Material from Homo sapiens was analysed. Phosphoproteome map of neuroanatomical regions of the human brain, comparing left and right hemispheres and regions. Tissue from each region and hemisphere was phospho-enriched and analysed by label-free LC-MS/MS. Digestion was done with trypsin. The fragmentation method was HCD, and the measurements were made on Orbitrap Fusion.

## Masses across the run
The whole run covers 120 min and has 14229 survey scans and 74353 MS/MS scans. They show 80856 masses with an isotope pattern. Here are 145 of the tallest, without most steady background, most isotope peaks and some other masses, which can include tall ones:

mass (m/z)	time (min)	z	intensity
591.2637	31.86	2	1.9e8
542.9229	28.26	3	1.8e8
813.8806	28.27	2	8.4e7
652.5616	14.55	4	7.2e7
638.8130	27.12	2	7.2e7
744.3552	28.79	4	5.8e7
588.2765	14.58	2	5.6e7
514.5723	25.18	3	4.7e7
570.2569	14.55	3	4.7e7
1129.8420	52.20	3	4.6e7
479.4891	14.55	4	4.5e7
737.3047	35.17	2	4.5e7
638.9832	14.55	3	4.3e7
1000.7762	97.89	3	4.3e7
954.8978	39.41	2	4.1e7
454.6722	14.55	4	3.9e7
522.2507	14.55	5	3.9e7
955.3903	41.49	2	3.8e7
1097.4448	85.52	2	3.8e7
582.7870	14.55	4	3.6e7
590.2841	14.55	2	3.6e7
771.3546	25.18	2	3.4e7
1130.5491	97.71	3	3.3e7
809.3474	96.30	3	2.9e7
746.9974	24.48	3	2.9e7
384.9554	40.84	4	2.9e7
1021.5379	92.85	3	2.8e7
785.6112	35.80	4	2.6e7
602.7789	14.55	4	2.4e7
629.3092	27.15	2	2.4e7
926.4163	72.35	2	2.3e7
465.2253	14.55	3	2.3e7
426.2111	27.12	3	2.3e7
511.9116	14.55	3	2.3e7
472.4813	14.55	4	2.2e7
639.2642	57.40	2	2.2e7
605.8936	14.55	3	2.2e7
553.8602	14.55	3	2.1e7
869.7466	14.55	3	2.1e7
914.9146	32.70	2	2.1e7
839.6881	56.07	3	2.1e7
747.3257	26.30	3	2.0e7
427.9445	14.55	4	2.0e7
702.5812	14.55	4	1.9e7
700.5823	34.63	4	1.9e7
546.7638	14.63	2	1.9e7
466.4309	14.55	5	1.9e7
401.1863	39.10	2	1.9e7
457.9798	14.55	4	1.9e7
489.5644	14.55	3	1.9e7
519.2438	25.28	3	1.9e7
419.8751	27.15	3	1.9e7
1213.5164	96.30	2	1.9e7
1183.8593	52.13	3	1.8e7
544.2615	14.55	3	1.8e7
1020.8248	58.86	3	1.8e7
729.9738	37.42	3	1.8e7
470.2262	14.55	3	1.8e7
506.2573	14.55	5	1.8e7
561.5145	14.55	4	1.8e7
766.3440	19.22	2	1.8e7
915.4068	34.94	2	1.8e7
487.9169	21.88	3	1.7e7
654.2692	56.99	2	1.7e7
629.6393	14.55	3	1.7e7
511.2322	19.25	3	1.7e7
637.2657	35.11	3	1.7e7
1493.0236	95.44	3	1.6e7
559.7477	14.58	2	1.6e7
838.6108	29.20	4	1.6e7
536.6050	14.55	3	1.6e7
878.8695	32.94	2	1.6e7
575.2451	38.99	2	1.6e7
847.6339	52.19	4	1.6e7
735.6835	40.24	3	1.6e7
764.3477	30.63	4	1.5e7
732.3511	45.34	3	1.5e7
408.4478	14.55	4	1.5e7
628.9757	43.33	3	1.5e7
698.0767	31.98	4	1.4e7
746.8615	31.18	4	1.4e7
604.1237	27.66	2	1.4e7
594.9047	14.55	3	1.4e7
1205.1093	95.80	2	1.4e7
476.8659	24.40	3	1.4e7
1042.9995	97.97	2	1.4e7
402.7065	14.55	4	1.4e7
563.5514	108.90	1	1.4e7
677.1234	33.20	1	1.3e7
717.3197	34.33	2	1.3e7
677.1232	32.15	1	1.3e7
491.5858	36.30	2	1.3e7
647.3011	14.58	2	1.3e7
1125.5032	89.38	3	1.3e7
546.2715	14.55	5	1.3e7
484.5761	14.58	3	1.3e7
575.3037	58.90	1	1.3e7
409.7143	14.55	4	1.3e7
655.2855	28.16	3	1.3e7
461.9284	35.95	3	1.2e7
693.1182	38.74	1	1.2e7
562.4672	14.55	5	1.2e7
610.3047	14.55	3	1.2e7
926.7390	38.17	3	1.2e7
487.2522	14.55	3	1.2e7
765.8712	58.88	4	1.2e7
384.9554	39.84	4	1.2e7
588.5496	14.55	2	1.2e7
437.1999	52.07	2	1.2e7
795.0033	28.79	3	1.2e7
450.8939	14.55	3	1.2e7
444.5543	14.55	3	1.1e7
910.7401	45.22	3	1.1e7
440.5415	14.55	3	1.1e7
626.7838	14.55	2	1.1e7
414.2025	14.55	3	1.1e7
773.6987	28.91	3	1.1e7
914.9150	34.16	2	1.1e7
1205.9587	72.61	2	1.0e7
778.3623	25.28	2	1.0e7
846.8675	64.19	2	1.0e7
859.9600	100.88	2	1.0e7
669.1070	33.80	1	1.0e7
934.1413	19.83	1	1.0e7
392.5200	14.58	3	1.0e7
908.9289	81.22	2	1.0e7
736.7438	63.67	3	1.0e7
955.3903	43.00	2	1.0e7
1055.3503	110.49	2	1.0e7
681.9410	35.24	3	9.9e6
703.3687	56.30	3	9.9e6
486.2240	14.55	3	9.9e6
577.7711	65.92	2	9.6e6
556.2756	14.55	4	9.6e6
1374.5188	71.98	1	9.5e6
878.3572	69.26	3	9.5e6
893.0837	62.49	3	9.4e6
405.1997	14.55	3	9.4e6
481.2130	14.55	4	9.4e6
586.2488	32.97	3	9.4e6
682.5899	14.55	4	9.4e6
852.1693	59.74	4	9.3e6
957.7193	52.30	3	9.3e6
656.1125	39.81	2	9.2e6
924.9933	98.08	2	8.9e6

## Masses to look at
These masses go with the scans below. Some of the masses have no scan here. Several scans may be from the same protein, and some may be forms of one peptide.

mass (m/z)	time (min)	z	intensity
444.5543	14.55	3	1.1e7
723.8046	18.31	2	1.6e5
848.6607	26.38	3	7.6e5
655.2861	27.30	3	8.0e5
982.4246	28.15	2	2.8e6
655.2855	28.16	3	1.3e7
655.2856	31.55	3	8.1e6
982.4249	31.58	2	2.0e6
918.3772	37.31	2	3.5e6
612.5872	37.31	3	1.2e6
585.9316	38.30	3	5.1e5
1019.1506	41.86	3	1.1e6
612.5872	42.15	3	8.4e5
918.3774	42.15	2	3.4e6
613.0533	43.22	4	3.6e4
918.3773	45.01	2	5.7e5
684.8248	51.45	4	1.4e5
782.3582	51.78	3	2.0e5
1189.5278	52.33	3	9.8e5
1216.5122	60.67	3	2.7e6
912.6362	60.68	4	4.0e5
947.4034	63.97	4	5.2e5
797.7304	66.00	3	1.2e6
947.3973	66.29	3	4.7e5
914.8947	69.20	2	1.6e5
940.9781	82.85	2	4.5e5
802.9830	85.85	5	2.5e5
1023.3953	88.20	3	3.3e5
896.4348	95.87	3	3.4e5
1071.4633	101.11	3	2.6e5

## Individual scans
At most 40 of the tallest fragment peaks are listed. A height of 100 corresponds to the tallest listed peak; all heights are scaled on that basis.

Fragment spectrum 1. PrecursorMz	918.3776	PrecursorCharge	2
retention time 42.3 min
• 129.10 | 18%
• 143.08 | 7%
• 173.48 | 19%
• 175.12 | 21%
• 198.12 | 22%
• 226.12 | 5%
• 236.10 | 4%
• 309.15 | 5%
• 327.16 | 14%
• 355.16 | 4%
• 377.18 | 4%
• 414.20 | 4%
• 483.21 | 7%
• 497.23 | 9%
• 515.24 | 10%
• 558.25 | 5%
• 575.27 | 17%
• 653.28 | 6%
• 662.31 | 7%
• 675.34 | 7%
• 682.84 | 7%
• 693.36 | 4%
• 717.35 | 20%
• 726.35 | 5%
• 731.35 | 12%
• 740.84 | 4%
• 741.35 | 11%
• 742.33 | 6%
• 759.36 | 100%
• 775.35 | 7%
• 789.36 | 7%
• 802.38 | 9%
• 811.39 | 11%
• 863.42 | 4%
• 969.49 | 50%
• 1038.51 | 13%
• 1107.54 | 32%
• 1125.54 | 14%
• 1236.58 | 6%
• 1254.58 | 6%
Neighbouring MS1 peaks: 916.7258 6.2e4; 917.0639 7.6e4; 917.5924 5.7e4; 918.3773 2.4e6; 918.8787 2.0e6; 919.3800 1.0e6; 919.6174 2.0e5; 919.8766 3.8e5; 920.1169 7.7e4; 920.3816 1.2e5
Candidate: TSS(ph)KESS(ph)PIPSPTSDR, 75%; T(ph)SSKESS(ph)PIPSPTSDR, 10%; TS(ph)SKESS(ph)PIPSPTSDR, 10%
Source protein: Spectrin beta chain, non-erythrocytic 1 (SPTBN1, Q01082)
Explained peaks, assuming the first:
175.12 y1
377.18 y3
515.24 b5-H3PO4
558.25 y5-NH3
575.27 y5
662.31 y6
741.35 y7-H2O
742.33 y7-NH3
759.36 y7
775.35 y14-H3PO4(2+)
969.49 y9
1038.51 y10-H3PO4
1125.54 y11-H3PO4
1254.58 y12-H3PO4

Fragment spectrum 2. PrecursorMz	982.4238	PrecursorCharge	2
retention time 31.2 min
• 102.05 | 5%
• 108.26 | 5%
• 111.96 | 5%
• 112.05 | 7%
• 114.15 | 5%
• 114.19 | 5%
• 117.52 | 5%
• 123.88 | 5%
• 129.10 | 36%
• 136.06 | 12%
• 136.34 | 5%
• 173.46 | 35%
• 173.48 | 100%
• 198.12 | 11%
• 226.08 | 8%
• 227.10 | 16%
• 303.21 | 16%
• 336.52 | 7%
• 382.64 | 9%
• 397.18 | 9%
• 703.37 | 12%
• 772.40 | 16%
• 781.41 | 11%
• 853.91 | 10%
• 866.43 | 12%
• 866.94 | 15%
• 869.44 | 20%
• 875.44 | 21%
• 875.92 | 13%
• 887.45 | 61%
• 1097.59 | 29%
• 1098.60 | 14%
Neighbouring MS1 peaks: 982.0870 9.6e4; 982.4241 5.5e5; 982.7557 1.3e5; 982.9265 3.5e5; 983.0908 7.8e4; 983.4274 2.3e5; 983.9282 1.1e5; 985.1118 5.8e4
Candidate: TS(ph)SKESS(ph)PIPSPTSDRK, 20%; TSS(ph)KESS(ph)PIPSPTSDRK, 15%; TSSKES(ph)S(ph)PIPSPTSDRK, 10%; T(ph)SSKESS(ph)PIPSPTSDRK, 10%; something unlisted, 45%
Source protein: Spectrin beta chain, non-erythrocytic 1 (SPTBN1, Q01082), if the peptide is right
Explained peaks, assuming the first:
102.05 imm(E)
129.10 y1-H2O
303.21 y2
703.37 y6
772.40 y7-H2O
869.44 y8-H2O
887.45 y8
1097.59 y10

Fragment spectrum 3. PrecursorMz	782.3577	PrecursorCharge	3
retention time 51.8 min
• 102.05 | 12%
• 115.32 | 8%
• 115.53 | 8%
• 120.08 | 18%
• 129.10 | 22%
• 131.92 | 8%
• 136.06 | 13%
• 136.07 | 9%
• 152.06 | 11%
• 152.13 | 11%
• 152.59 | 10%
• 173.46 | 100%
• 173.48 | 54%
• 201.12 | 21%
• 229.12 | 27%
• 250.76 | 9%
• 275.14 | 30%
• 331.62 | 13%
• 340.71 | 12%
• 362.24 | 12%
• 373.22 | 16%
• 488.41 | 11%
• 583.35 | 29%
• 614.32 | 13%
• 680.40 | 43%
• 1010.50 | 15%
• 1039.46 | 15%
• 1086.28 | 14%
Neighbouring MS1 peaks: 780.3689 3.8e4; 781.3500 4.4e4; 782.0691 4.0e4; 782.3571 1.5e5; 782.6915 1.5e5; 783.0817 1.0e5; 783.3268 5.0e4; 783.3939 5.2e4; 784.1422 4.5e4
Candidate: VEMPRQNS(ph)DPTSENPPLPTR, 85%; something unlisted, 15%
Source protein: TRAF2 and NCK-interacting protein kinase (TNIK, Q9UKE5)
Explained peaks:
102.05 imm(E)
201.12 a2
229.12 b2
340.71 y6(2+)
373.22 y3
583.35 y5
680.40 y6
1039.46 b9-H3PO4

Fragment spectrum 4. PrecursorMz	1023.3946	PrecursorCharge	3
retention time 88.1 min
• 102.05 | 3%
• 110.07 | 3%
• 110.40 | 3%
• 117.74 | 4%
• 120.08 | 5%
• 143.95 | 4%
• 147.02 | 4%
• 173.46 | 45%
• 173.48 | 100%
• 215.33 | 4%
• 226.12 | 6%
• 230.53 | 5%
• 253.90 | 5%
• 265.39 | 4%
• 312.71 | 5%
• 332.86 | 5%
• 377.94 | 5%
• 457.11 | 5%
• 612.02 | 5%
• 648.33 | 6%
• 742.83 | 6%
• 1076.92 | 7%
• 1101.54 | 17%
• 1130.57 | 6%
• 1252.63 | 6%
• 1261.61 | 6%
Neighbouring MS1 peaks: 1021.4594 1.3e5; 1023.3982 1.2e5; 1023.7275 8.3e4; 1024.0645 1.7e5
Candidate: AMDNHS(ph)DS(ph)EEELAAFC(cam)PQLDDSTVAR, 40%; something unlisted, 60%
Source protein: Reticulophagy regulator 3 (RETREG3, Q86VR2), if the peptide is right
Explained peaks:
102.05 imm(E)
120.08 imm(F)
648.33 y6
1101.54 y10
1261.61 y11

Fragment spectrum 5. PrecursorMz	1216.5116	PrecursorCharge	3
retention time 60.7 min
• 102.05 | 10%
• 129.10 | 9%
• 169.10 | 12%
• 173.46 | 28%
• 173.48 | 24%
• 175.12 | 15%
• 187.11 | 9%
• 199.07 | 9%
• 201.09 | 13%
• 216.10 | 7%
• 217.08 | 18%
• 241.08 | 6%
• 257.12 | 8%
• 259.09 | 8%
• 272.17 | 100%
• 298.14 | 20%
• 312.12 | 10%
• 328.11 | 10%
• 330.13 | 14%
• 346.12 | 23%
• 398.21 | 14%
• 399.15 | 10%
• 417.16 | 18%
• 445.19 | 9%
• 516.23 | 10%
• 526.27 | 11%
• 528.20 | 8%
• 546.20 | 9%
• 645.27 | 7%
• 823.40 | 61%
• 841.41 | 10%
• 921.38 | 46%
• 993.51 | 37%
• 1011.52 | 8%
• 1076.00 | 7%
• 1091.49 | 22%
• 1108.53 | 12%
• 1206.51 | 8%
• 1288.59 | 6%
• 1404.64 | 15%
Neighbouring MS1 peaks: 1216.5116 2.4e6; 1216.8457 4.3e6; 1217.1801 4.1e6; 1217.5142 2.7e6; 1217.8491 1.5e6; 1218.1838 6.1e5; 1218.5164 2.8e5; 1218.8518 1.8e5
Candidate: VSEEAESQQQWDT(ph)SKGEQVSQN(deam)GLPAEQGS(ph)PR, 90%
Source protein: Spectrin beta chain, non-erythrocytic 1 (SPTBN1, Q01082)
Explained peaks:
102.05 imm(E)
169.10 b2-H2O
175.12 y1
187.11 b2
199.07 internal SE-H2O
201.09 internal EA
216.10 internal SQ
217.08 internal SE
241.08 internal EE-H2O
257.12 internal QQ
259.09 internal EE
272.17 y2
298.14 b3-H2O
312.12 internal EEA-H2O
328.11 internal SEE-H2O
330.13 internal EEA
346.12 internal SEE
398.21 y4-H3PO4
417.16 internal SEEA
445.19 b4
516.23 b5
526.27 y5-H3PO4
645.27 b6
823.40 y8-H3PO4
921.38 y8
993.51 y10-H3PO4
1091.49 y10
1108.53 y11-H3PO4
1206.51 y11

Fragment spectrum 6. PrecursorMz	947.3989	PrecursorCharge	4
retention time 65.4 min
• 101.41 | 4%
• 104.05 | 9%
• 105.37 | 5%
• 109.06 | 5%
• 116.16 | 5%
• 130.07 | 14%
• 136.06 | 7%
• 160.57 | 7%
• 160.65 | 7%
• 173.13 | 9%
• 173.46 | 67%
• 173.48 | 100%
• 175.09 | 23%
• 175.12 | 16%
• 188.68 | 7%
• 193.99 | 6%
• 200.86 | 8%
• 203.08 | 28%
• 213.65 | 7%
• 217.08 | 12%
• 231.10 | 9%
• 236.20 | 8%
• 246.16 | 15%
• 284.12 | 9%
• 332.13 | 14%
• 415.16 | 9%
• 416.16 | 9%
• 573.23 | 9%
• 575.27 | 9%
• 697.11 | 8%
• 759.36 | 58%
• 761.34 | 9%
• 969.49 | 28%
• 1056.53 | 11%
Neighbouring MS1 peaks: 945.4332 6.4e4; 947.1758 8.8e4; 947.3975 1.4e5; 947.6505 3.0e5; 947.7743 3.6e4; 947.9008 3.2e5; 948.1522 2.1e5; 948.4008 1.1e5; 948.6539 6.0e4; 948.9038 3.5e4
Candidate: unknown

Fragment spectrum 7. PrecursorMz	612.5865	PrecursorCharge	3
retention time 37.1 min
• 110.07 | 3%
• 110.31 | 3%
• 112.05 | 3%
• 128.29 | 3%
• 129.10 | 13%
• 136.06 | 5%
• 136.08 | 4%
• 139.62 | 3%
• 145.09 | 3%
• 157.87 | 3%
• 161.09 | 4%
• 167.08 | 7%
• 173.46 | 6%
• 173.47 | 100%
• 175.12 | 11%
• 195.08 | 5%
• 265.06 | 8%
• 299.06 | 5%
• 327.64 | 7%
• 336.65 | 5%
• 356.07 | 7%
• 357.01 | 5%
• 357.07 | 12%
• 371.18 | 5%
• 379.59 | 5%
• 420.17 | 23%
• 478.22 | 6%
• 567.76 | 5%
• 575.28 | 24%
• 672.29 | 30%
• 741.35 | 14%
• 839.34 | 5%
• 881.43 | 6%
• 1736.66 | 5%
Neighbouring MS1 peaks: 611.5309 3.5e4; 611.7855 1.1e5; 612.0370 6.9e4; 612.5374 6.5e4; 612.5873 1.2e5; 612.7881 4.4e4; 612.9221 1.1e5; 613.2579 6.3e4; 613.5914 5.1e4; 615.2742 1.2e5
Candidate: TSSKESS(ph)PIPS(ph)PTSDR, 50%; TSSKES(ph)SPIPS(ph)PTSDR, 10%; TS(ph)SKESSPIPS(ph)PTSDR, 10%; TSS(ph)KESSPIPS(ph)PTSDR, 10%; something unlisted, 20%
Source protein: Spectrin beta chain, non-erythrocytic 1 (SPTBN1, Q01082)
Explained peaks, assuming the first:
161.09 a2
175.12 y1
371.18 y7-H3PO4(2+)
420.17 y7(2+)
478.22 y4
575.28 y5
741.35 y7-H3PO4
839.34 y7

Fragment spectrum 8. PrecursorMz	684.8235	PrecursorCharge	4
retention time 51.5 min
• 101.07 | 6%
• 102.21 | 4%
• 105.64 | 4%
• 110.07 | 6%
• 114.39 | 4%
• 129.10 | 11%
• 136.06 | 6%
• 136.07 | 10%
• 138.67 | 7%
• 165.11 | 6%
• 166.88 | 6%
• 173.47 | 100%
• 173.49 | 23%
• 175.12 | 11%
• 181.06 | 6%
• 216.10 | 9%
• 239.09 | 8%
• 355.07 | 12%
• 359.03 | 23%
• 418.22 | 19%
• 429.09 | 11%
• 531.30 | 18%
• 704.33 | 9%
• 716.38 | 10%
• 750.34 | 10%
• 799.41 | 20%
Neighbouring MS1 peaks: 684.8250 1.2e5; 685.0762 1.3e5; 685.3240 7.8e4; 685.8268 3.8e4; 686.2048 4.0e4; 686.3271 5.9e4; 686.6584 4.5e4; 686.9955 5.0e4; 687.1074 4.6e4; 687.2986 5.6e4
Candidate: SQHQTKEEQSQITSQVT(ph)GQIGWR, 65%; SQHQTKEEQSQITS(ph)QVTGQIGWR, 10%; SQHQTKEEQS(ph)QITSQVTGQIGWR, 5%; something unlisted, 20%
Source protein: AP-2 complex subunit mu (AP2M1, Q96CW1), if the peptide is right
Explained peaks, assuming the first:
101.07 imm(Q)
110.07 imm(H)
175.12 y1
216.10 b2
418.22 y3
531.30 y4
704.33 b12-NH3(2+)
716.38 y6
799.41 y7-H3PO4

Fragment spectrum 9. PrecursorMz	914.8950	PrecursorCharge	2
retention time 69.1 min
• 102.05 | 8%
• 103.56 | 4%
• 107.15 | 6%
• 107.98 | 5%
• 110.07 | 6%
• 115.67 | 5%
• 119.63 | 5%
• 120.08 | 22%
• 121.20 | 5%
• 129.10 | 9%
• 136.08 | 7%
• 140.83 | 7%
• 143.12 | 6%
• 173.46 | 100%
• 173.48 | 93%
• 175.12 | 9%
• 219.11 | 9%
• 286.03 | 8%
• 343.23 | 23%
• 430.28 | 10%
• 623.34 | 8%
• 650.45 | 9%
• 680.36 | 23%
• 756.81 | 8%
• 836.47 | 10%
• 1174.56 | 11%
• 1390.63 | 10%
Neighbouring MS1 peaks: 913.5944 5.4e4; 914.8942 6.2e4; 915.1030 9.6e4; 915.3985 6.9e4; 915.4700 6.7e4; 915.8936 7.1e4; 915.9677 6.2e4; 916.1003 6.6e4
Candidate: FAFSS(ph)EDEGVGPGPAGPK, 30%; FAFS(ph)SEDEGVGPGPAGPK, 25%; something unlisted, 45%
Source protein: Microtubule-associated serine/threonine-protein kinase 3 (MAST3, O60307), if the peptide is right
Explained peaks, assuming the first:
102.05 imm(E)
120.08 imm(F)
129.10 y1-H2O
219.11 b2
623.34 y7
680.36 y8
836.47 y10

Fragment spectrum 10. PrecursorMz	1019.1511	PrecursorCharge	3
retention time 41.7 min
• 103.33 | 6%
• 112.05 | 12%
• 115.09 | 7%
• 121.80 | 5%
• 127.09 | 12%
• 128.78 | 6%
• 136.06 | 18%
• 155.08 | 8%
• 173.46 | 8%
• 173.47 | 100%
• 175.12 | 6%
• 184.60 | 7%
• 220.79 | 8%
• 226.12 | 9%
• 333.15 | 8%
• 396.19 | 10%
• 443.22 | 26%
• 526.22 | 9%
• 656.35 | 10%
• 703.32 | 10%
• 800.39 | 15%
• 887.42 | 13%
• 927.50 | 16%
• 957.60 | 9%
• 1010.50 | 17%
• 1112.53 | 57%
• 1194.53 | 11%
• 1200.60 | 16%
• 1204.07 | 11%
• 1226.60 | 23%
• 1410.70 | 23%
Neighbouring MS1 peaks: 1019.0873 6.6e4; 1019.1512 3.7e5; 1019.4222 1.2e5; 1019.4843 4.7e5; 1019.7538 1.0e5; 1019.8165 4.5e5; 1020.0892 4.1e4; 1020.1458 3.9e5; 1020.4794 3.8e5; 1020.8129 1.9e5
Candidate: SGSPSQQRLS(ph)PQGQQPLSPQSGSPQQQR, 20%; SGS(ph)PSQQRLSPQGQQPLSPQSGSPQQQR, 15%; SGSPSQQRLSPQGQQPLS(ph)PQSGSPQQQR, 15%; SGSPS(ph)QQRLSPQGQQPLSPQSGSPQQQR, 5%; something unlisted, 45%
Source protein: Synapsin-3 (SYN3, O14994), if the peptide is right
Explained peaks, assuming the first:
175.12 y1
526.22 b6-H2O
656.35 y5
800.39 y7
887.42 y8
1010.50 b10-H3PO4
1112.53 y10

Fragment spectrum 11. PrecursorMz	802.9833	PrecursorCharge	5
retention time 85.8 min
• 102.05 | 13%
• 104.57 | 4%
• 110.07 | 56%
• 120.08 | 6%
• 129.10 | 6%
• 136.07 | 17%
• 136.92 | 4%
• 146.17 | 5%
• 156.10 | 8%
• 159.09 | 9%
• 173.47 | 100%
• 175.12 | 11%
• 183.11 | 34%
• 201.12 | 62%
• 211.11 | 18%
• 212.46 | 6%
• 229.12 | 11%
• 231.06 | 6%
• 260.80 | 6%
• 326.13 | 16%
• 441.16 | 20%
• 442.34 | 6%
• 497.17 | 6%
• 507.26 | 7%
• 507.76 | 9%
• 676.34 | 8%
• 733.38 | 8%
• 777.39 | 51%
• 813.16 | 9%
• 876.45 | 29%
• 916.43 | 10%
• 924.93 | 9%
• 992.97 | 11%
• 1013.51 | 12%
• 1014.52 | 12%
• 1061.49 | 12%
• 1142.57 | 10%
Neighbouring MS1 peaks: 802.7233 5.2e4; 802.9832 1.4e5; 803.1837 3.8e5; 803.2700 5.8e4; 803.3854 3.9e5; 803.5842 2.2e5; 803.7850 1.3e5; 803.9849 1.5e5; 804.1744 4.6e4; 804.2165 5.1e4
Candidate: EVDDLEQWIAEREVVAGSHELGQDYEHVTMLQER, 60%; something unlisted, 40%
Source protein: Spectrin beta chain, non-erythrocytic 1 (SPTBN1, Q01082), if the peptide is right
Explained peaks:
102.05 a1
110.07 imm(H)
136.07 imm(Y)
159.09 imm(W)
175.12 y1
201.12 a2
211.11 b2-H2O
229.12 b2
231.06 internal DD
326.13 b3-H2O
441.16 b4-H2O
507.26 y8(2+)
507.76 y8(2+) isotope
676.34 y5
777.39 y6
876.45 y7
1013.51 y8
1142.57 y9

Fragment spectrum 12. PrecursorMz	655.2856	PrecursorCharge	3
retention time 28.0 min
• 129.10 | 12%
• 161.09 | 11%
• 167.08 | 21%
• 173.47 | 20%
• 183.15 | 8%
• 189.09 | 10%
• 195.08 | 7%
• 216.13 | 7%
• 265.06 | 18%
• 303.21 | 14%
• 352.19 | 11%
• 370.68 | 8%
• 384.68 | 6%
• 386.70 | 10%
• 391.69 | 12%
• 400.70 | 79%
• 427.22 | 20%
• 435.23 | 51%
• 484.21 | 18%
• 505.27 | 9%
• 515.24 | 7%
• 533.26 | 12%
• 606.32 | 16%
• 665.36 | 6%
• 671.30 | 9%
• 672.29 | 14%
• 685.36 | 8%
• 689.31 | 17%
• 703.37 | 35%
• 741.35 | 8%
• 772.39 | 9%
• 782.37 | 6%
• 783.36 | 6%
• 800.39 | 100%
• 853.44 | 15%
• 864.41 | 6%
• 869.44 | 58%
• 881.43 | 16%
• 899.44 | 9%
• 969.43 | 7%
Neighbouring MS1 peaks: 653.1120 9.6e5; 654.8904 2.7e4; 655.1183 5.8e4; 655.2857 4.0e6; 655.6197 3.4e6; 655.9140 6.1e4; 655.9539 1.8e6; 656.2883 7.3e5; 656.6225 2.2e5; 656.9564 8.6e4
Candidate: TSSKESS(ph)PIPS(ph)PTSDRK, 75%; TSSKES(ph)SPIPS(ph)PTSDRK, 20%
Source protein: Spectrin beta chain, non-erythrocytic 1 (SPTBN1, Q01082)
Explained peaks, assuming the first:
129.10 y1-H2O
161.09 a2
189.09 b2
216.13 internal SK
265.06 internal S(ph)P
303.21 y2
352.19 y6(2+)
386.70 y7-H3PO4(2+)
435.23 y8-H3PO4(2+)
484.21 y8(2+)
505.27 y4
515.24 b5-H2O
533.26 b5
606.32 y5
685.36 y6-H2O
689.31 b7-H3PO4
703.37 y6
772.39 y7-H3PO4
869.44 y8-H3PO4
899.44 b9-H3PO4

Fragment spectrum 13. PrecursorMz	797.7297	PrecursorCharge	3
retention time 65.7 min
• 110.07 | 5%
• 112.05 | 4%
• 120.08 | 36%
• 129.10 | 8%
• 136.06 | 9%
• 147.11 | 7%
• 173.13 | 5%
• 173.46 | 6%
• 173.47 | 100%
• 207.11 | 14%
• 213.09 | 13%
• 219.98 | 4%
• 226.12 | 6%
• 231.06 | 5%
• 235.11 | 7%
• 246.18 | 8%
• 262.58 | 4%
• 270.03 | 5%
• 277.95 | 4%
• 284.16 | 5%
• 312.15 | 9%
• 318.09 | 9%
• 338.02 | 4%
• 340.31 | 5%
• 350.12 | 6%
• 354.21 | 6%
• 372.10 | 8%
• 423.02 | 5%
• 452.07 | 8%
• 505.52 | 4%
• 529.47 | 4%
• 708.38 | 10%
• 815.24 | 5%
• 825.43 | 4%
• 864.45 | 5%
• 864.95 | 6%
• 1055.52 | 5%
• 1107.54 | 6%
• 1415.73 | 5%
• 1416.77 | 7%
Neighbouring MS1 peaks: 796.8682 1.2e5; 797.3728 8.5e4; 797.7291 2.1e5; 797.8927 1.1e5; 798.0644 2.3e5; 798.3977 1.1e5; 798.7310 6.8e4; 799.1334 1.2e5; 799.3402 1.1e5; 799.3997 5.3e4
Candidate: NVYPEEMIVALREALS(ph)TTFK, 30%; NVYPEEMIVALREALST(ph)TFK, 15%; NVYPEEMIVALREALSTT(ph)FK, 10%; something unlisted, 45%
Source protein: Regulation of nuclear pre-mRNA domain-containing protein 2 (RPRD2, Q5VT52), if the peptide is right
Explained peaks, assuming the first:
120.08 imm(F)
129.10 y1-H2O
147.11 y1
708.38 b12(2+)
864.95 b15(2+)
1415.73 b12

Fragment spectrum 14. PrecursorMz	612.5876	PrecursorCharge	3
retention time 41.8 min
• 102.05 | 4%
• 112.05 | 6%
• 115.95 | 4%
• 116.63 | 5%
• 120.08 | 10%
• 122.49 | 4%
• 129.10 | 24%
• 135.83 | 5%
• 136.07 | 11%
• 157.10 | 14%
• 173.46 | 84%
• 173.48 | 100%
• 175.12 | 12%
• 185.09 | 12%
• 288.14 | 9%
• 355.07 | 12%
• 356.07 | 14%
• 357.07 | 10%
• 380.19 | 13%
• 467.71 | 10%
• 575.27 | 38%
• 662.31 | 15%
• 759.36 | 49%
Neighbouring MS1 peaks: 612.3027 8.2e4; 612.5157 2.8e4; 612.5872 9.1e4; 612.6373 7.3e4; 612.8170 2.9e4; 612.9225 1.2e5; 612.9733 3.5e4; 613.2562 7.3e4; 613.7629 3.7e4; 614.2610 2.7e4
Candidate: TS(ph)SKESS(ph)PIPSPTSDR, 25%; TSS(ph)KESS(ph)PIPSPTSDR, 20%; TSSKES(ph)S(ph)PIPSPTSDR, 20%; T(ph)SSKESS(ph)PIPSPTSDR, 5%; something unlisted, 30%
Source protein: Spectrin beta chain, non-erythrocytic 1 (SPTBN1, Q01082), if the peptide is right
Explained peaks, assuming the first:
102.05 imm(E)
175.12 y1
288.14 y5(2+)
380.19 y7(2+)
575.27 y5
662.31 y6
759.36 y7

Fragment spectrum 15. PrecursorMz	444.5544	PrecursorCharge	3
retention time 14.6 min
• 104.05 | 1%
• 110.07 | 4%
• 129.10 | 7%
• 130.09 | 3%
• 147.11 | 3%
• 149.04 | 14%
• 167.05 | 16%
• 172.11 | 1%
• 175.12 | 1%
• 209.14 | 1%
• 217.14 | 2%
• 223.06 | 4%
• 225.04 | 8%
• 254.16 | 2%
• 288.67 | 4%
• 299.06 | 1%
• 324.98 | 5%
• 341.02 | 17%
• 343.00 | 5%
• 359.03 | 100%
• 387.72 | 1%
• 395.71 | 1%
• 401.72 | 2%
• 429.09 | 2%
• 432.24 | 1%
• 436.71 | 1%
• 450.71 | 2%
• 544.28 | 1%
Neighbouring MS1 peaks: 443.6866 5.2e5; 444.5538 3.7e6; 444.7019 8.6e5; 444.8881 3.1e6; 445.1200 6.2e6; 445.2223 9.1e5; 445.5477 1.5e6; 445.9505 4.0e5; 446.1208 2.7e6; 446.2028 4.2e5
Candidate: RRPPS(ph)PEPSTK, 90%
Source protein: Spectrin beta chain, non-erythrocytic 1 (SPTBN1, Q01082)
Explained peaks:
129.10 y1-H2O
130.09 y1-NH3
147.11 y1
254.16 b4(2+)
288.67 b5-H3PO4(2+)
401.72 b7-H3PO4(2+)
432.24 y4
450.71 b7(2+)
544.28 b10-H3PO4(2+)

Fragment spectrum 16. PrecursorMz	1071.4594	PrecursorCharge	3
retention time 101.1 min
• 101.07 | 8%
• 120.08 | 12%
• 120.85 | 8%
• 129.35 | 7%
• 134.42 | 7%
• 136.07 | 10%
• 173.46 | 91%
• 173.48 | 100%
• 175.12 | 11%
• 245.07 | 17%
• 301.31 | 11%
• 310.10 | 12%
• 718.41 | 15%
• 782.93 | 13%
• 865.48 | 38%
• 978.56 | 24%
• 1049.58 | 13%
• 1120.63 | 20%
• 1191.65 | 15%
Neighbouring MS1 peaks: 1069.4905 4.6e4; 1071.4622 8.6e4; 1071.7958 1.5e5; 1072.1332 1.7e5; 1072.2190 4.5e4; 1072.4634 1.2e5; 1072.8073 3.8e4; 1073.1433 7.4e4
Candidate: VYQTS(ph)PTDEDEEDEESSAAALFTSELLR, 50%; VY(ph)QTSPTDEDEEDEESSAAALFTSELLR, 10%; VYQTSPTDEDEEDEES(ph)SAAALFTSELLR, 10%; VYQTSPTDEDEEDEESS(ph)AAALFTSELLR, 10%; something unlisted, 20%
Source protein: TRAF2 and NCK-interacting protein kinase (TNIK, Q9UKE5), if the peptide is right
Explained peaks, assuming the first:
101.07 imm(Q)
120.08 imm(F)
136.07 imm(Y)
175.12 y1
718.41 y6
865.48 y7
978.56 y8
1049.58 y9
1120.63 y10
1191.65 y11

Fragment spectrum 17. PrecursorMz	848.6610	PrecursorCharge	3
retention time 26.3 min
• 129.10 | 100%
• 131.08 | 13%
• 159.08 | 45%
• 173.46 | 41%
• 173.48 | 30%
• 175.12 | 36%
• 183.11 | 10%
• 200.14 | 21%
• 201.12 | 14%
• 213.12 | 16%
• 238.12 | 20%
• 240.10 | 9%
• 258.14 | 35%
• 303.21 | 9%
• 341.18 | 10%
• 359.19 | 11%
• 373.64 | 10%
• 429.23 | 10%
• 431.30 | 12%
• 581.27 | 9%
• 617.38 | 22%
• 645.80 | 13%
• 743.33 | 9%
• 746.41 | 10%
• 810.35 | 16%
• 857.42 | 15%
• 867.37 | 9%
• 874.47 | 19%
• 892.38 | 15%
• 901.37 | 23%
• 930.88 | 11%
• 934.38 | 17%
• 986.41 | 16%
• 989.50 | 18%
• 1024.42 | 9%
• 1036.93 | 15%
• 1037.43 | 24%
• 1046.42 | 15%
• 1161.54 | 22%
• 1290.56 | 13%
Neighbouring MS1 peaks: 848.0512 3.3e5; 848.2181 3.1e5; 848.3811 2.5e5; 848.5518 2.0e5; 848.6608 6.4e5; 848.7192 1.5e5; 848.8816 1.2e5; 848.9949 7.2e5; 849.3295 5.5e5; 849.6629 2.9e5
Candidate: TGVTSTS(ph)DS(ph)EEEGDDQEGEKKR, 25%; TGVTST(ph)S(ph)DSEEEGDDQEGEKKR, 20%; TGVTS(ph)TS(ph)DSEEEGDDQEGEKKR, 20%; TGVTS(ph)TSDS(ph)EEEGDDQEGEKKR, 15%; something unlisted, 20%
Source protein: PC4 and SFRS1-interacting protein (PSIP1, O75475), if the peptide is right
Explained peaks, assuming the first:
131.08 a2
159.08 b2
175.12 y1
258.14 b3
303.21 y2
341.18 b4-H2O
359.19 b4
429.23 y7-NH3(2+)
431.30 y3
581.27 y10(2+)
617.38 y5
645.80 y11(2+)
746.41 y6
874.47 y7
989.50 y8
1161.54 y10

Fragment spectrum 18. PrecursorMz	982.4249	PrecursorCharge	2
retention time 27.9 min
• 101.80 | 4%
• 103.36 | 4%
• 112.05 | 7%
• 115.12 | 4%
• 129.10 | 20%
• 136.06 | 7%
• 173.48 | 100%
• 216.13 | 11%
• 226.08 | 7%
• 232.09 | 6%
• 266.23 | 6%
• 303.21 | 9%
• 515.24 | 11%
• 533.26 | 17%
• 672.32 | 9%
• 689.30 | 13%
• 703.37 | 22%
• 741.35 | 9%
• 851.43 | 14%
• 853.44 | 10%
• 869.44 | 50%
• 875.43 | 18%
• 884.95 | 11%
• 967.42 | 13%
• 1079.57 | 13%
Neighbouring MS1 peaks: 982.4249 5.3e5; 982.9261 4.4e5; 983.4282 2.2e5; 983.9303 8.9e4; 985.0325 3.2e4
Candidate: TSSKESS(ph)PIPS(ph)PTSDRK, 75%; TSSKES(ph)SPIPS(ph)PTSDRK, 5%; something unlisted, 20%
Source protein: Spectrin beta chain, non-erythrocytic 1 (SPTBN1, Q01082)
Explained peaks, assuming the first:
129.10 y1-H2O
303.21 y2
515.24 b5-H2O
533.26 b5
689.30 b7-H3PO4
703.37 y6
869.44 y8-H3PO4
967.42 y8
1079.57 y10-H3PO4

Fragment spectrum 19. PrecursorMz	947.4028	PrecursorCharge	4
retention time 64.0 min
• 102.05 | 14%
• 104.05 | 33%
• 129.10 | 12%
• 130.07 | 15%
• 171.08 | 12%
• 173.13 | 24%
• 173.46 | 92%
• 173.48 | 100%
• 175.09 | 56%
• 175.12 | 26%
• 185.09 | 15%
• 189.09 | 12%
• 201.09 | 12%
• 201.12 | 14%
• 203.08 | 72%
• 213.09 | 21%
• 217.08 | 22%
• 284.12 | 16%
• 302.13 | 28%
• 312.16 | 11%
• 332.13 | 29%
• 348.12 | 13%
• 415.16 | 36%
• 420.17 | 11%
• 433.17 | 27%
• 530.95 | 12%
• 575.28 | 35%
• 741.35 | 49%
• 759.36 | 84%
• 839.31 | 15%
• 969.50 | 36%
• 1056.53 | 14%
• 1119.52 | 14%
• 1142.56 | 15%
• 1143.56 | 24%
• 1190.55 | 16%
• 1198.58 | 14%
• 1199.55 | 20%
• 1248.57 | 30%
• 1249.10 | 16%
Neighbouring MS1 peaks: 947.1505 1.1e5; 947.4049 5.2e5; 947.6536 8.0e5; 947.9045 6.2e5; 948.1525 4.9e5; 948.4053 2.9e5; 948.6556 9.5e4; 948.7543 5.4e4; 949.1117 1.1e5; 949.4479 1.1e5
Candidate: MAETVDTS(ph)EMVNGATEQRTSS(ph)KESSPIPSPTSDR selected as M+1, 10%; MAETVDTSEMVNGATEQRTS(ph)S(ph)KESSPIPSPTSDR selected as M+1, 10%; MAETVDTS(ph)EMVNGATEQRTS(ph)SKESSPIPSPTSDR selected as M+1, 10%; MAETVDTSEMVNGAT(ph)EQRTSS(ph)KESSPIPSPTSDR selected as M+1, 5%; something unlisted, 65%
Source protein: Spectrin beta chain, non-erythrocytic 1 (SPTBN1, Q01082), if the peptide is right
Explained peaks, assuming the first:
102.05 imm(E)
104.05 imm(M)
171.08 internal TS-H2O
173.13 internal TV-CO
175.09 a2
175.12 y1
185.09 internal SP
189.09 internal TS
201.09 internal AE
201.12 internal TV
203.08 b2
217.08 internal DT
284.12 internal AET-H2O
302.13 internal AET
332.13 b3
415.16 b4-H2O
433.17 b4
575.28 y5
741.35 y7-H2O
759.36 y7
969.50 y9
1056.53 y10
1143.56 y11
1190.55 y22-H2O(2+)
1199.55 y22(2+)

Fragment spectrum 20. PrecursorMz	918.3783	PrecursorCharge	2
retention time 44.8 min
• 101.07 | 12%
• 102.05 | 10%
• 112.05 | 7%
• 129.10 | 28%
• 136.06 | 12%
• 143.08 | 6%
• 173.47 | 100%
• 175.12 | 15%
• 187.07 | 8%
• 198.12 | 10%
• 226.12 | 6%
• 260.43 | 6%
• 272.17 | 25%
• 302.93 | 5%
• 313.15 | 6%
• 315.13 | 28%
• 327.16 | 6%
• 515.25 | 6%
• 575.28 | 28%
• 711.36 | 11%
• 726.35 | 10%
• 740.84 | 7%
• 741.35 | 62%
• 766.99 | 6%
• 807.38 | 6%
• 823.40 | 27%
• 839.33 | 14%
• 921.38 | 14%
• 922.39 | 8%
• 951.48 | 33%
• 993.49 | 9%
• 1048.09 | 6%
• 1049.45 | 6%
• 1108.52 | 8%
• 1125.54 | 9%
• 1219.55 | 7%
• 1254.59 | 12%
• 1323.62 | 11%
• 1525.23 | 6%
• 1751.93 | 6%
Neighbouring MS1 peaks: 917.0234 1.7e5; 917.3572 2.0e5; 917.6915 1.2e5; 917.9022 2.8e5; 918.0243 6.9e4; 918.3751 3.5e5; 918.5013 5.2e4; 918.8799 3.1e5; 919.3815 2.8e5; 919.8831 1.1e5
Candidate: TS(ph)SKESSPIPS(ph)PTSDR, 35%; TSS(ph)KESSPIPS(ph)PTSDR, 30%; T(ph)SSKESSPIPS(ph)PTSDR, 20%
Source protein: Spectrin beta chain, non-erythrocytic 1 (SPTBN1, Q01082)
Explained peaks, assuming the first:
102.05 imm(E)
175.12 y1
515.25 b5-H3PO4
575.28 y5
741.35 y7-H3PO4
839.33 y7
951.48 y9-H3PO4
1125.54 y11-H3PO4
1254.59 y12-H3PO4

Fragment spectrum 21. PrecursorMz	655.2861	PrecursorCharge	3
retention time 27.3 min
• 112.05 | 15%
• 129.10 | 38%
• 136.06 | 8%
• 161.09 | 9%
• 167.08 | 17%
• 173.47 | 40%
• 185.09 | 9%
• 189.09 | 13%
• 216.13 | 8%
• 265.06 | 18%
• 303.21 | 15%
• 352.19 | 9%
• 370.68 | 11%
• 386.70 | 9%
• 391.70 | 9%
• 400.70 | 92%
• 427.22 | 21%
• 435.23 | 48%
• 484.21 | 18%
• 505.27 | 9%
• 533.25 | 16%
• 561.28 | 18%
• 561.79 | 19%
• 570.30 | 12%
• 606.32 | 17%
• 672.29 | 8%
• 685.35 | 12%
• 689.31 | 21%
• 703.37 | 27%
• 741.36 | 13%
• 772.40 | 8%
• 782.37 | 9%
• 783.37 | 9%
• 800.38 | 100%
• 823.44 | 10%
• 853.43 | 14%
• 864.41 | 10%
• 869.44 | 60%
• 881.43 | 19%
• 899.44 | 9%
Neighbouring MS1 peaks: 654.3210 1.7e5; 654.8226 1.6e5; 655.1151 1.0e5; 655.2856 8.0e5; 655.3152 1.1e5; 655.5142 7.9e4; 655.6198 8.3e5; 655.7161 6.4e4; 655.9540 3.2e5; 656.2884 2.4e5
Candidate: TSSKESS(ph)PIPS(ph)PTSDRK, 75%; TSSKES(ph)SPIPS(ph)PTSDRK, 15%
Source protein: Spectrin beta chain, non-erythrocytic 1 (SPTBN1, Q01082)
Explained peaks, assuming the first:
129.10 y1-H2O
161.09 a2
189.09 b2
303.21 y2
352.19 y6(2+)
386.70 y7-H3PO4(2+)
435.23 y8-H3PO4(2+)
484.21 y8(2+)
505.27 y4
533.25 b5
606.32 y5
685.35 y6-H2O
689.31 b7-H3PO4
703.37 y6
772.40 y7-H3PO4
869.44 y8-H3PO4
899.44 b9-H3PO4

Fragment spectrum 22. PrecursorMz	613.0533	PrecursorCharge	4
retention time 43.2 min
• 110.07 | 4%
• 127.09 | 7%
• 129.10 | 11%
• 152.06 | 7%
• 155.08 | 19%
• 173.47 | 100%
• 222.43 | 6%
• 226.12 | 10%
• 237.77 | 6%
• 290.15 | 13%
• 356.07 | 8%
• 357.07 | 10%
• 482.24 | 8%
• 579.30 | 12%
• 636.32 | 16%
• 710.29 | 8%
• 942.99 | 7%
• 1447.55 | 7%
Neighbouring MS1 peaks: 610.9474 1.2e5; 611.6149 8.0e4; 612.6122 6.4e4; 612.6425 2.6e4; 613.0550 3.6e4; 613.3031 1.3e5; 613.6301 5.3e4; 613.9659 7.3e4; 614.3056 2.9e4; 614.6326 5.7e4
Candidate: QPQPQRDSGTYEQPSPLIHDR, 60%; something unlisted, 40%
Source protein: Platelet endothelial aggregation receptor 1 (PEAR1, Q5VY43), if the peptide is right
Explained peaks:
110.07 imm(H)
226.12 b2
290.15 y2
579.30 b5

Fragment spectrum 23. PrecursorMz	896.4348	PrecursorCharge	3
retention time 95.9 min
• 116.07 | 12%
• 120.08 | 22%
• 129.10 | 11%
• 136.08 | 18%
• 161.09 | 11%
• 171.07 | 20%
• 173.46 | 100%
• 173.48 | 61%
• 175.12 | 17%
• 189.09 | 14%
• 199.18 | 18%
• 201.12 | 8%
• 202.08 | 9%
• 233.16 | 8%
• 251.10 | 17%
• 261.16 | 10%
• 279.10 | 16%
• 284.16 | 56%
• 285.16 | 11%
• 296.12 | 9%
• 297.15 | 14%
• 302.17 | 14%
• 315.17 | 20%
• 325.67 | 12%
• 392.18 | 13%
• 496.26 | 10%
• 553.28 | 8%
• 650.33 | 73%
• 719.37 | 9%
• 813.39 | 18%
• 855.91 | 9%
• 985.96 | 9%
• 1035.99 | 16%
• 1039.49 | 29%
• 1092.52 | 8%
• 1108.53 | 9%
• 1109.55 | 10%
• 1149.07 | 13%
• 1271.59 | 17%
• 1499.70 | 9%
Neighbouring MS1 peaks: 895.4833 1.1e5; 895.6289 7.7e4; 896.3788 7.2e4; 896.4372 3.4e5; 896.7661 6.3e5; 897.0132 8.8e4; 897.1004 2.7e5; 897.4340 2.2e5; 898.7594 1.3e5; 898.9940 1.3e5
Candidate: STLINSLFLTDLYS(ph)PEYPGPSHR, 99%
Source protein: Septin-7 (SEPTIN7, Q16181)
Explained peaks:
120.08 imm(F)
136.08 imm(Y)
161.09 a2
171.07 b2-H2O
175.12 y1
189.09 b2
201.12 internal SL
202.08 internal NS
233.16 internal LF-CO
261.16 internal LF
284.16 b3-H2O
297.15 internal INS-H2O
302.17 b3
315.17 internal INS
325.67 y6(2+)
392.18 internal DLY
496.26 y4
553.28 y5
650.33 y6
813.39 y7
1039.49 y9
1108.53 y10-H3PO4
1271.59 y11-H3PO4
1499.70 y13-H3PO4

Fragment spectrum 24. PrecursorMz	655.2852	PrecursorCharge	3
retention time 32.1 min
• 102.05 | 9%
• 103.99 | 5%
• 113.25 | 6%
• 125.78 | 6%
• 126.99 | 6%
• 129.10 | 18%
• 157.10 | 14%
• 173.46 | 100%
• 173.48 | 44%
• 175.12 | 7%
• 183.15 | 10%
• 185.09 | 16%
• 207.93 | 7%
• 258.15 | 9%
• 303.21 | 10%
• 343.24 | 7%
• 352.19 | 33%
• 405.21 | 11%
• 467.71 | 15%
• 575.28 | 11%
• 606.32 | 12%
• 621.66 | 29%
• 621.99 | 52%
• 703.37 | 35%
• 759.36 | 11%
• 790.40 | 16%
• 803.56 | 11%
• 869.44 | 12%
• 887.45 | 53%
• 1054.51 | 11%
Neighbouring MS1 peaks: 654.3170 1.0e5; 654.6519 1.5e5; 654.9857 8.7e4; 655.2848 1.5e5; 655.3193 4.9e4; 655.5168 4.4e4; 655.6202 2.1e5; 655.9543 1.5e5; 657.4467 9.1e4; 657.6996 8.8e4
Candidate: TS(ph)SKESS(ph)PIPSPTSDRK, 25%; TSS(ph)KESS(ph)PIPSPTSDRK, 15%; TSSKES(ph)S(ph)PIPSPTSDRK, 15%; TS(ph)S(ph)KESSPIPSPTSDRK, 10%; something unlisted, 35%
Source protein: Spectrin beta chain, non-erythrocytic 1 (SPTBN1, Q01082), if the peptide is right
Explained peaks, assuming the first:
102.05 imm(E)
129.10 y1-H2O
303.21 y2
352.19 y6(2+)
606.32 y5
703.37 y6
790.40 y7
869.44 y8-H2O
887.45 y8

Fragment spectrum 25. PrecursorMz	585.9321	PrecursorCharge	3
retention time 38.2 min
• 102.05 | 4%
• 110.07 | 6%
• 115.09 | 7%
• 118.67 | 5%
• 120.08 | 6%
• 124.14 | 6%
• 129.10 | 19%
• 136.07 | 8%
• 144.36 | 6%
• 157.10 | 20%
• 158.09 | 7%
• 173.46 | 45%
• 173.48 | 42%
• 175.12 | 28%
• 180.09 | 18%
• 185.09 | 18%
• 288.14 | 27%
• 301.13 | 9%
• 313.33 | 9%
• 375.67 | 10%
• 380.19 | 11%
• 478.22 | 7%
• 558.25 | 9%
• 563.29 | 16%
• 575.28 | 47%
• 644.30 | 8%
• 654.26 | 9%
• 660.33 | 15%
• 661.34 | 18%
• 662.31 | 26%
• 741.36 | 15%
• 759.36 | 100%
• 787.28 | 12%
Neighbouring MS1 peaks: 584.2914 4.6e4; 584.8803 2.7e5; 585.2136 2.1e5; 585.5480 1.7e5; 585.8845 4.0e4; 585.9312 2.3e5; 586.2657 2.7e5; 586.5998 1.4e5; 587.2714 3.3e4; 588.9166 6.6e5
Candidate: TSSKESS(ph)PIPSPTSDR, 40%; TS(ph)SKESSPIPSPTSDR, 20%; TSS(ph)KESSPIPSPTSDR, 15%; TSSKES(ph)SPIPSPTSDR, 10%; something unlisted, 15%
Source protein: Spectrin beta chain, non-erythrocytic 1 (SPTBN1, Q01082)
Explained peaks, assuming the first:
102.05 imm(E)
157.10 internal PS-CO
158.09 y1-NH3
175.12 y1
180.09 y3-H2O(2+)
185.09 internal PS
288.14 y5(2+)
380.19 y7(2+)
478.22 y4
558.25 y5-NH3
575.28 y5
644.30 y6-H2O
662.31 y6
741.36 y7-H2O
759.36 y7
787.28 b7

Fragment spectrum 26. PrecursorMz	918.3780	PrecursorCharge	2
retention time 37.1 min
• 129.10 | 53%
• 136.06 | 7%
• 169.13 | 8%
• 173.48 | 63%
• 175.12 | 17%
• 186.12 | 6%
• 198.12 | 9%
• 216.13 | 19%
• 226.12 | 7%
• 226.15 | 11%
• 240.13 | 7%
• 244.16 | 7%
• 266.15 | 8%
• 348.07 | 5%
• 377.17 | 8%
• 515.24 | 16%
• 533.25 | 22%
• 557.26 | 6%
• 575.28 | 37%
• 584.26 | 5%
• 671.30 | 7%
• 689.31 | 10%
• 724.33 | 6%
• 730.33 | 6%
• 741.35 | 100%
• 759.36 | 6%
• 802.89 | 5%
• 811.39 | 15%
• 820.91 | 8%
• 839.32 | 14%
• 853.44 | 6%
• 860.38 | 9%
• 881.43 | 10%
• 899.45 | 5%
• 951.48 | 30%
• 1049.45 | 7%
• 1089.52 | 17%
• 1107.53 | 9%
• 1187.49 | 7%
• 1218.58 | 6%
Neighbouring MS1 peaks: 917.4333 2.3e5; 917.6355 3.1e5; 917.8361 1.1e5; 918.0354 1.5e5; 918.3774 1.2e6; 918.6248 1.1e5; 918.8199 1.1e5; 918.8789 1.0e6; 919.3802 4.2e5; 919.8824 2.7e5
Candidate: TSSKESS(ph)PIPS(ph)PTSDR, 50%; TSSKES(ph)SPIPS(ph)PTSDR, 35%; something unlisted, 15%
Source protein: Spectrin beta chain, non-erythrocytic 1 (SPTBN1, Q01082)
Explained peaks, assuming the first:
175.12 y1
198.12 internal SK-H2O
216.13 internal SK
377.17 y3
515.24 b5-H2O
533.25 b5
557.26 y5-H2O
575.28 y5
689.31 b7-H3PO4
741.35 y7-H3PO4
839.32 y7
899.45 b9-H3PO4
951.48 y9-H3PO4
1049.45 y9

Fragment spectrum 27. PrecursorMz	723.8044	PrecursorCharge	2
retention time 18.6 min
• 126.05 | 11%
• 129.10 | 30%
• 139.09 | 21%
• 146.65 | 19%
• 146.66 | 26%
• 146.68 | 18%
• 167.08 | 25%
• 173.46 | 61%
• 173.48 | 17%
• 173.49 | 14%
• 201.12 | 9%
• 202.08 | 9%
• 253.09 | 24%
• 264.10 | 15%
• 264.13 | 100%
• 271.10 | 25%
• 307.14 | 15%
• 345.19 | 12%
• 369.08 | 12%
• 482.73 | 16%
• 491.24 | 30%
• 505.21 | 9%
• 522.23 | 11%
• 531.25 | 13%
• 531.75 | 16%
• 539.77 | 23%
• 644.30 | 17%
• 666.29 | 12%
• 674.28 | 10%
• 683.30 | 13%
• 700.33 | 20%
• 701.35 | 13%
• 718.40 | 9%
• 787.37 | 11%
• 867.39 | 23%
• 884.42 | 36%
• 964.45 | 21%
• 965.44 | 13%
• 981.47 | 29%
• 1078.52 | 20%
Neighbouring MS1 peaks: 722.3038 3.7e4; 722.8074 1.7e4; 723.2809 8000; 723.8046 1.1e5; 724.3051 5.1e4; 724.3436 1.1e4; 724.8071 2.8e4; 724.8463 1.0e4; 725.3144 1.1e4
Candidate: NSS(ph)PPPSPNKNNN, 95%
Source protein: Plasma membrane calcium-transporting ATPase 1 (ATP2B1, P20020)
Explained peaks:
202.08 b2
271.10 b3-H3PO4
369.08 b3
482.73 y9-NH3(2+)
491.24 y9(2+)
531.25 y10-NH3(2+)
531.75 y10-NH3(2+) isotope
539.77 y10(2+)
683.30 y6-NH3
700.33 y6
787.37 y7
867.39 y8-NH3
884.42 y8
964.45 y9-NH3
981.47 y9
1078.52 y10

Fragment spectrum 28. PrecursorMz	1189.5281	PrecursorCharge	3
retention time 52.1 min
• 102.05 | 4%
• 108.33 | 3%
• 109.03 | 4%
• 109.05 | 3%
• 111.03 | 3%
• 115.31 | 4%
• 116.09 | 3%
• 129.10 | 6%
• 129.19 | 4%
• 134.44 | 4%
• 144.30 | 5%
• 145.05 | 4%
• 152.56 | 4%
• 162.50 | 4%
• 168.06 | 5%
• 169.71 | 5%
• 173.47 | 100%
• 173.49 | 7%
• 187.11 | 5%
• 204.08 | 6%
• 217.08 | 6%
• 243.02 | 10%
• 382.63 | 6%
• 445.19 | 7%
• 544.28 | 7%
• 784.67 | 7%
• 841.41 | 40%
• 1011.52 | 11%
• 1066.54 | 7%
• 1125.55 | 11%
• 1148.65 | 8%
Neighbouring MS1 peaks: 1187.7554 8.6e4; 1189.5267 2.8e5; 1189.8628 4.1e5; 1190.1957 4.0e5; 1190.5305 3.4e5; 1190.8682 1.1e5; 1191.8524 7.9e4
Candidate: VSEEAESQQQWDTSKGEQVS(ph)QNGLPAEQGSPR, 30%; VSEEAESQQQWDTS(ph)KGEQVSQNGLPAEQGSPR, 15%; VSEEAES(ph)QQQWDTSKGEQVSQNGLPAEQGSPR, 10%; VSEEAESQQQWDT(ph)SKGEQVSQNGLPAEQGSPR, 5%; something unlisted, 40%
Source protein: Spectrin beta chain, non-erythrocytic 1 (SPTBN1, Q01082), if the peptide is right
Explained peaks, assuming the first:
102.05 imm(E)
187.11 b2
445.19 b4
544.28 y5
841.41 y8
1125.55 y11

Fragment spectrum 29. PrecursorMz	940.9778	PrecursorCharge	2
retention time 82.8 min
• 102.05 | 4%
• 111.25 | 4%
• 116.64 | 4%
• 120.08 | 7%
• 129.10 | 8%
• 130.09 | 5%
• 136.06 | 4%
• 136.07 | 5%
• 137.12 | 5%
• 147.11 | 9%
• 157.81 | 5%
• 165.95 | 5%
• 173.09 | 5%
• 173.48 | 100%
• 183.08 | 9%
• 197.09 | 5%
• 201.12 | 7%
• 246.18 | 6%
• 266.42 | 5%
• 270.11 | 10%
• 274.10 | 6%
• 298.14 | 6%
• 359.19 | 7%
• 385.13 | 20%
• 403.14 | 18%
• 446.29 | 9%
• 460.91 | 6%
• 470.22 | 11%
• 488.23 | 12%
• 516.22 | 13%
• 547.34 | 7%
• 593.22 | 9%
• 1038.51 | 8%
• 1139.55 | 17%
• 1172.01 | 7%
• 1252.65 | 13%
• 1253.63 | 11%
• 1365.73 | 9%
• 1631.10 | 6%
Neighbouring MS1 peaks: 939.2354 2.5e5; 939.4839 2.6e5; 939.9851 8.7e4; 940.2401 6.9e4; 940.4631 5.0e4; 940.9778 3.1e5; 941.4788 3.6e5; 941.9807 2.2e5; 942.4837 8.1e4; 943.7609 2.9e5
Candidate: EASDIILTDDNFTSIVK, 99%
Source protein: Plasma membrane calcium-transporting ATPase 1 (ATP2B1, P20020) (or a close relative)
Explained peaks:
102.05 a1
120.08 imm(F)
129.10 y1-H2O
130.09 y1-NH3
147.11 y1
173.09 a2
183.08 b2-H2O
201.12 internal SI
246.18 y2
270.11 b3-H2O
274.10 internal ASD
385.13 b4-H2O
403.14 b4
446.29 y4
516.22 b5
547.34 y5
1038.51 y9
1139.55 y10
1252.65 y11
1365.73 y12

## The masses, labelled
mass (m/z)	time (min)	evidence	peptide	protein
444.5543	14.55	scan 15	RRPPS(ph)PEPSTK	SPTBN1
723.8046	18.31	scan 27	NSS(ph)PPPSPNKNNN	ATP2B1
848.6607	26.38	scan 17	TGVTSTS(ph)DS(ph)EEEGDDQEGEKKR (only a guess)	PSIP1, if the peptide is right
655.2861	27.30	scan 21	TSSKESS(ph)PIPS(ph)PTSDRK (site uncertain)	SPTBN1
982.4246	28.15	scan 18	TSSKESS(ph)PIPS(ph)PTSDRK (site uncertain)	SPTBN1
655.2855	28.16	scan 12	TSSKESS(ph)PIPS(ph)PTSDRK (site uncertain)	SPTBN1
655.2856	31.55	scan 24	TS(ph)SKESS(ph)PIPSPTSDRK (only a guess)	SPTBN1, if the peptide is right
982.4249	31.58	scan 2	TS(ph)SKESS(ph)PIPSPTSDRK (only a guess)	SPTBN1, if the peptide is right
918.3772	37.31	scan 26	TSSKESS(ph)PIPS(ph)PTSDR (site uncertain)	SPTBN1
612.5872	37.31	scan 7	TSSKESS(ph)PIPS(ph)PTSDR (site uncertain)	SPTBN1
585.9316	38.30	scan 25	TSSKESS(ph)PIPSPTSDR (site uncertain)	SPTBN1
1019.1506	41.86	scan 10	SGSPSQQRLS(ph)PQGQQPLSPQSGSPQQQR (only a guess)	SYN3, if the peptide is right
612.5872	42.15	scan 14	TS(ph)SKESS(ph)PIPSPTSDR (only a guess)	SPTBN1, if the peptide is right
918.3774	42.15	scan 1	TSS(ph)KESS(ph)PIPSPTSDR (site uncertain)	SPTBN1
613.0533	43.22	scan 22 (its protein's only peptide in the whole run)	QPQPQRDSGTYEQPSPLIHDR (uncertain)	PEAR1, if the peptide is right (rests on one peptide)
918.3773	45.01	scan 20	TS(ph)SKESSPIPS(ph)PTSDR (site uncertain)	SPTBN1
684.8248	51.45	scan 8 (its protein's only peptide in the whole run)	SQHQTKEEQSQITSQVT(ph)GQIGWR (uncertain)	AP2M1, if the peptide is right (rests on one peptide)
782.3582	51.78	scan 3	VEMPRQNS(ph)DPTSENPPLPTR	TNIK
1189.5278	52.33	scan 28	VSEEAESQQQWDTSKGEQVS(ph)QNGLPAEQGSPR (only a guess)	SPTBN1, if the peptide is right
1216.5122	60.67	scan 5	VSEEAESQQQWDT(ph)SKGEQVSQN(deam)GLPAEQGS(ph)PR	SPTBN1
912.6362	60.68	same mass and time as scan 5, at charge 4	VSEEAESQQQWDT(ph)SKGEQVSQN(deam)GLPAEQGS(ph)PR	SPTBN1
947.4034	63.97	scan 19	MAETVDTS(ph)EMVNGATEQRTSS(ph)KESSPIPSPTSDR selected as M+1 (only a guess)	SPTBN1, if the peptide is right
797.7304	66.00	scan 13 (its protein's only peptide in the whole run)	NVYPEEMIVALREALS(ph)TTFK (only a guess)	RPRD2, if the peptide is right (rests on one peptide)
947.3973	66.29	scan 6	unknown	-
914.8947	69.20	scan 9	FAFSS(ph)EDEGVGPGPAGPK (only a guess)	MAST3, if the peptide is right
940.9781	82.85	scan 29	EASDIILTDDNFTSIVK	ATP2B1 (or a close relative)
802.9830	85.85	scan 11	EVDDLEQWIAEREVVAGSHELGQDYEHVTMLQER (uncertain)	SPTBN1, if the peptide is right
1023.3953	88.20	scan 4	AMDNHS(ph)DS(ph)EEELAAFC(cam)PQLDDSTVAR (only a guess)	RETREG3, if the peptide is right
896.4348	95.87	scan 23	STLINSLFLTDLYS(ph)PEYPGPSHR	SEPTIN7
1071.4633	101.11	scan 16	VYQTS(ph)PTDEDEEDEESSAAALFTSELLR (only a guess)	TNIK, if the peptide is right

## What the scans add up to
- Scans 1, 5, 7, 12, 15, 18, 20, 21, 25 and 26: 4 peptides of Spectrin beta chain, non-erythrocytic 1 (SPTBN1, Q01082). These scans cover residues 2098-2140 and 2159-2175 of its 2364 residues. Scans 2, 11, 14, 19, 24 and 28 may belong here too.
- Scans 27 and 29: 2 peptides of Plasma membrane calcium-transporting ATPase 1 (ATP2B1, P20020). These scans cover residues 824-840 and 1176-1188 of its 1220 residues. 1 of the peptides could also come from a close relative.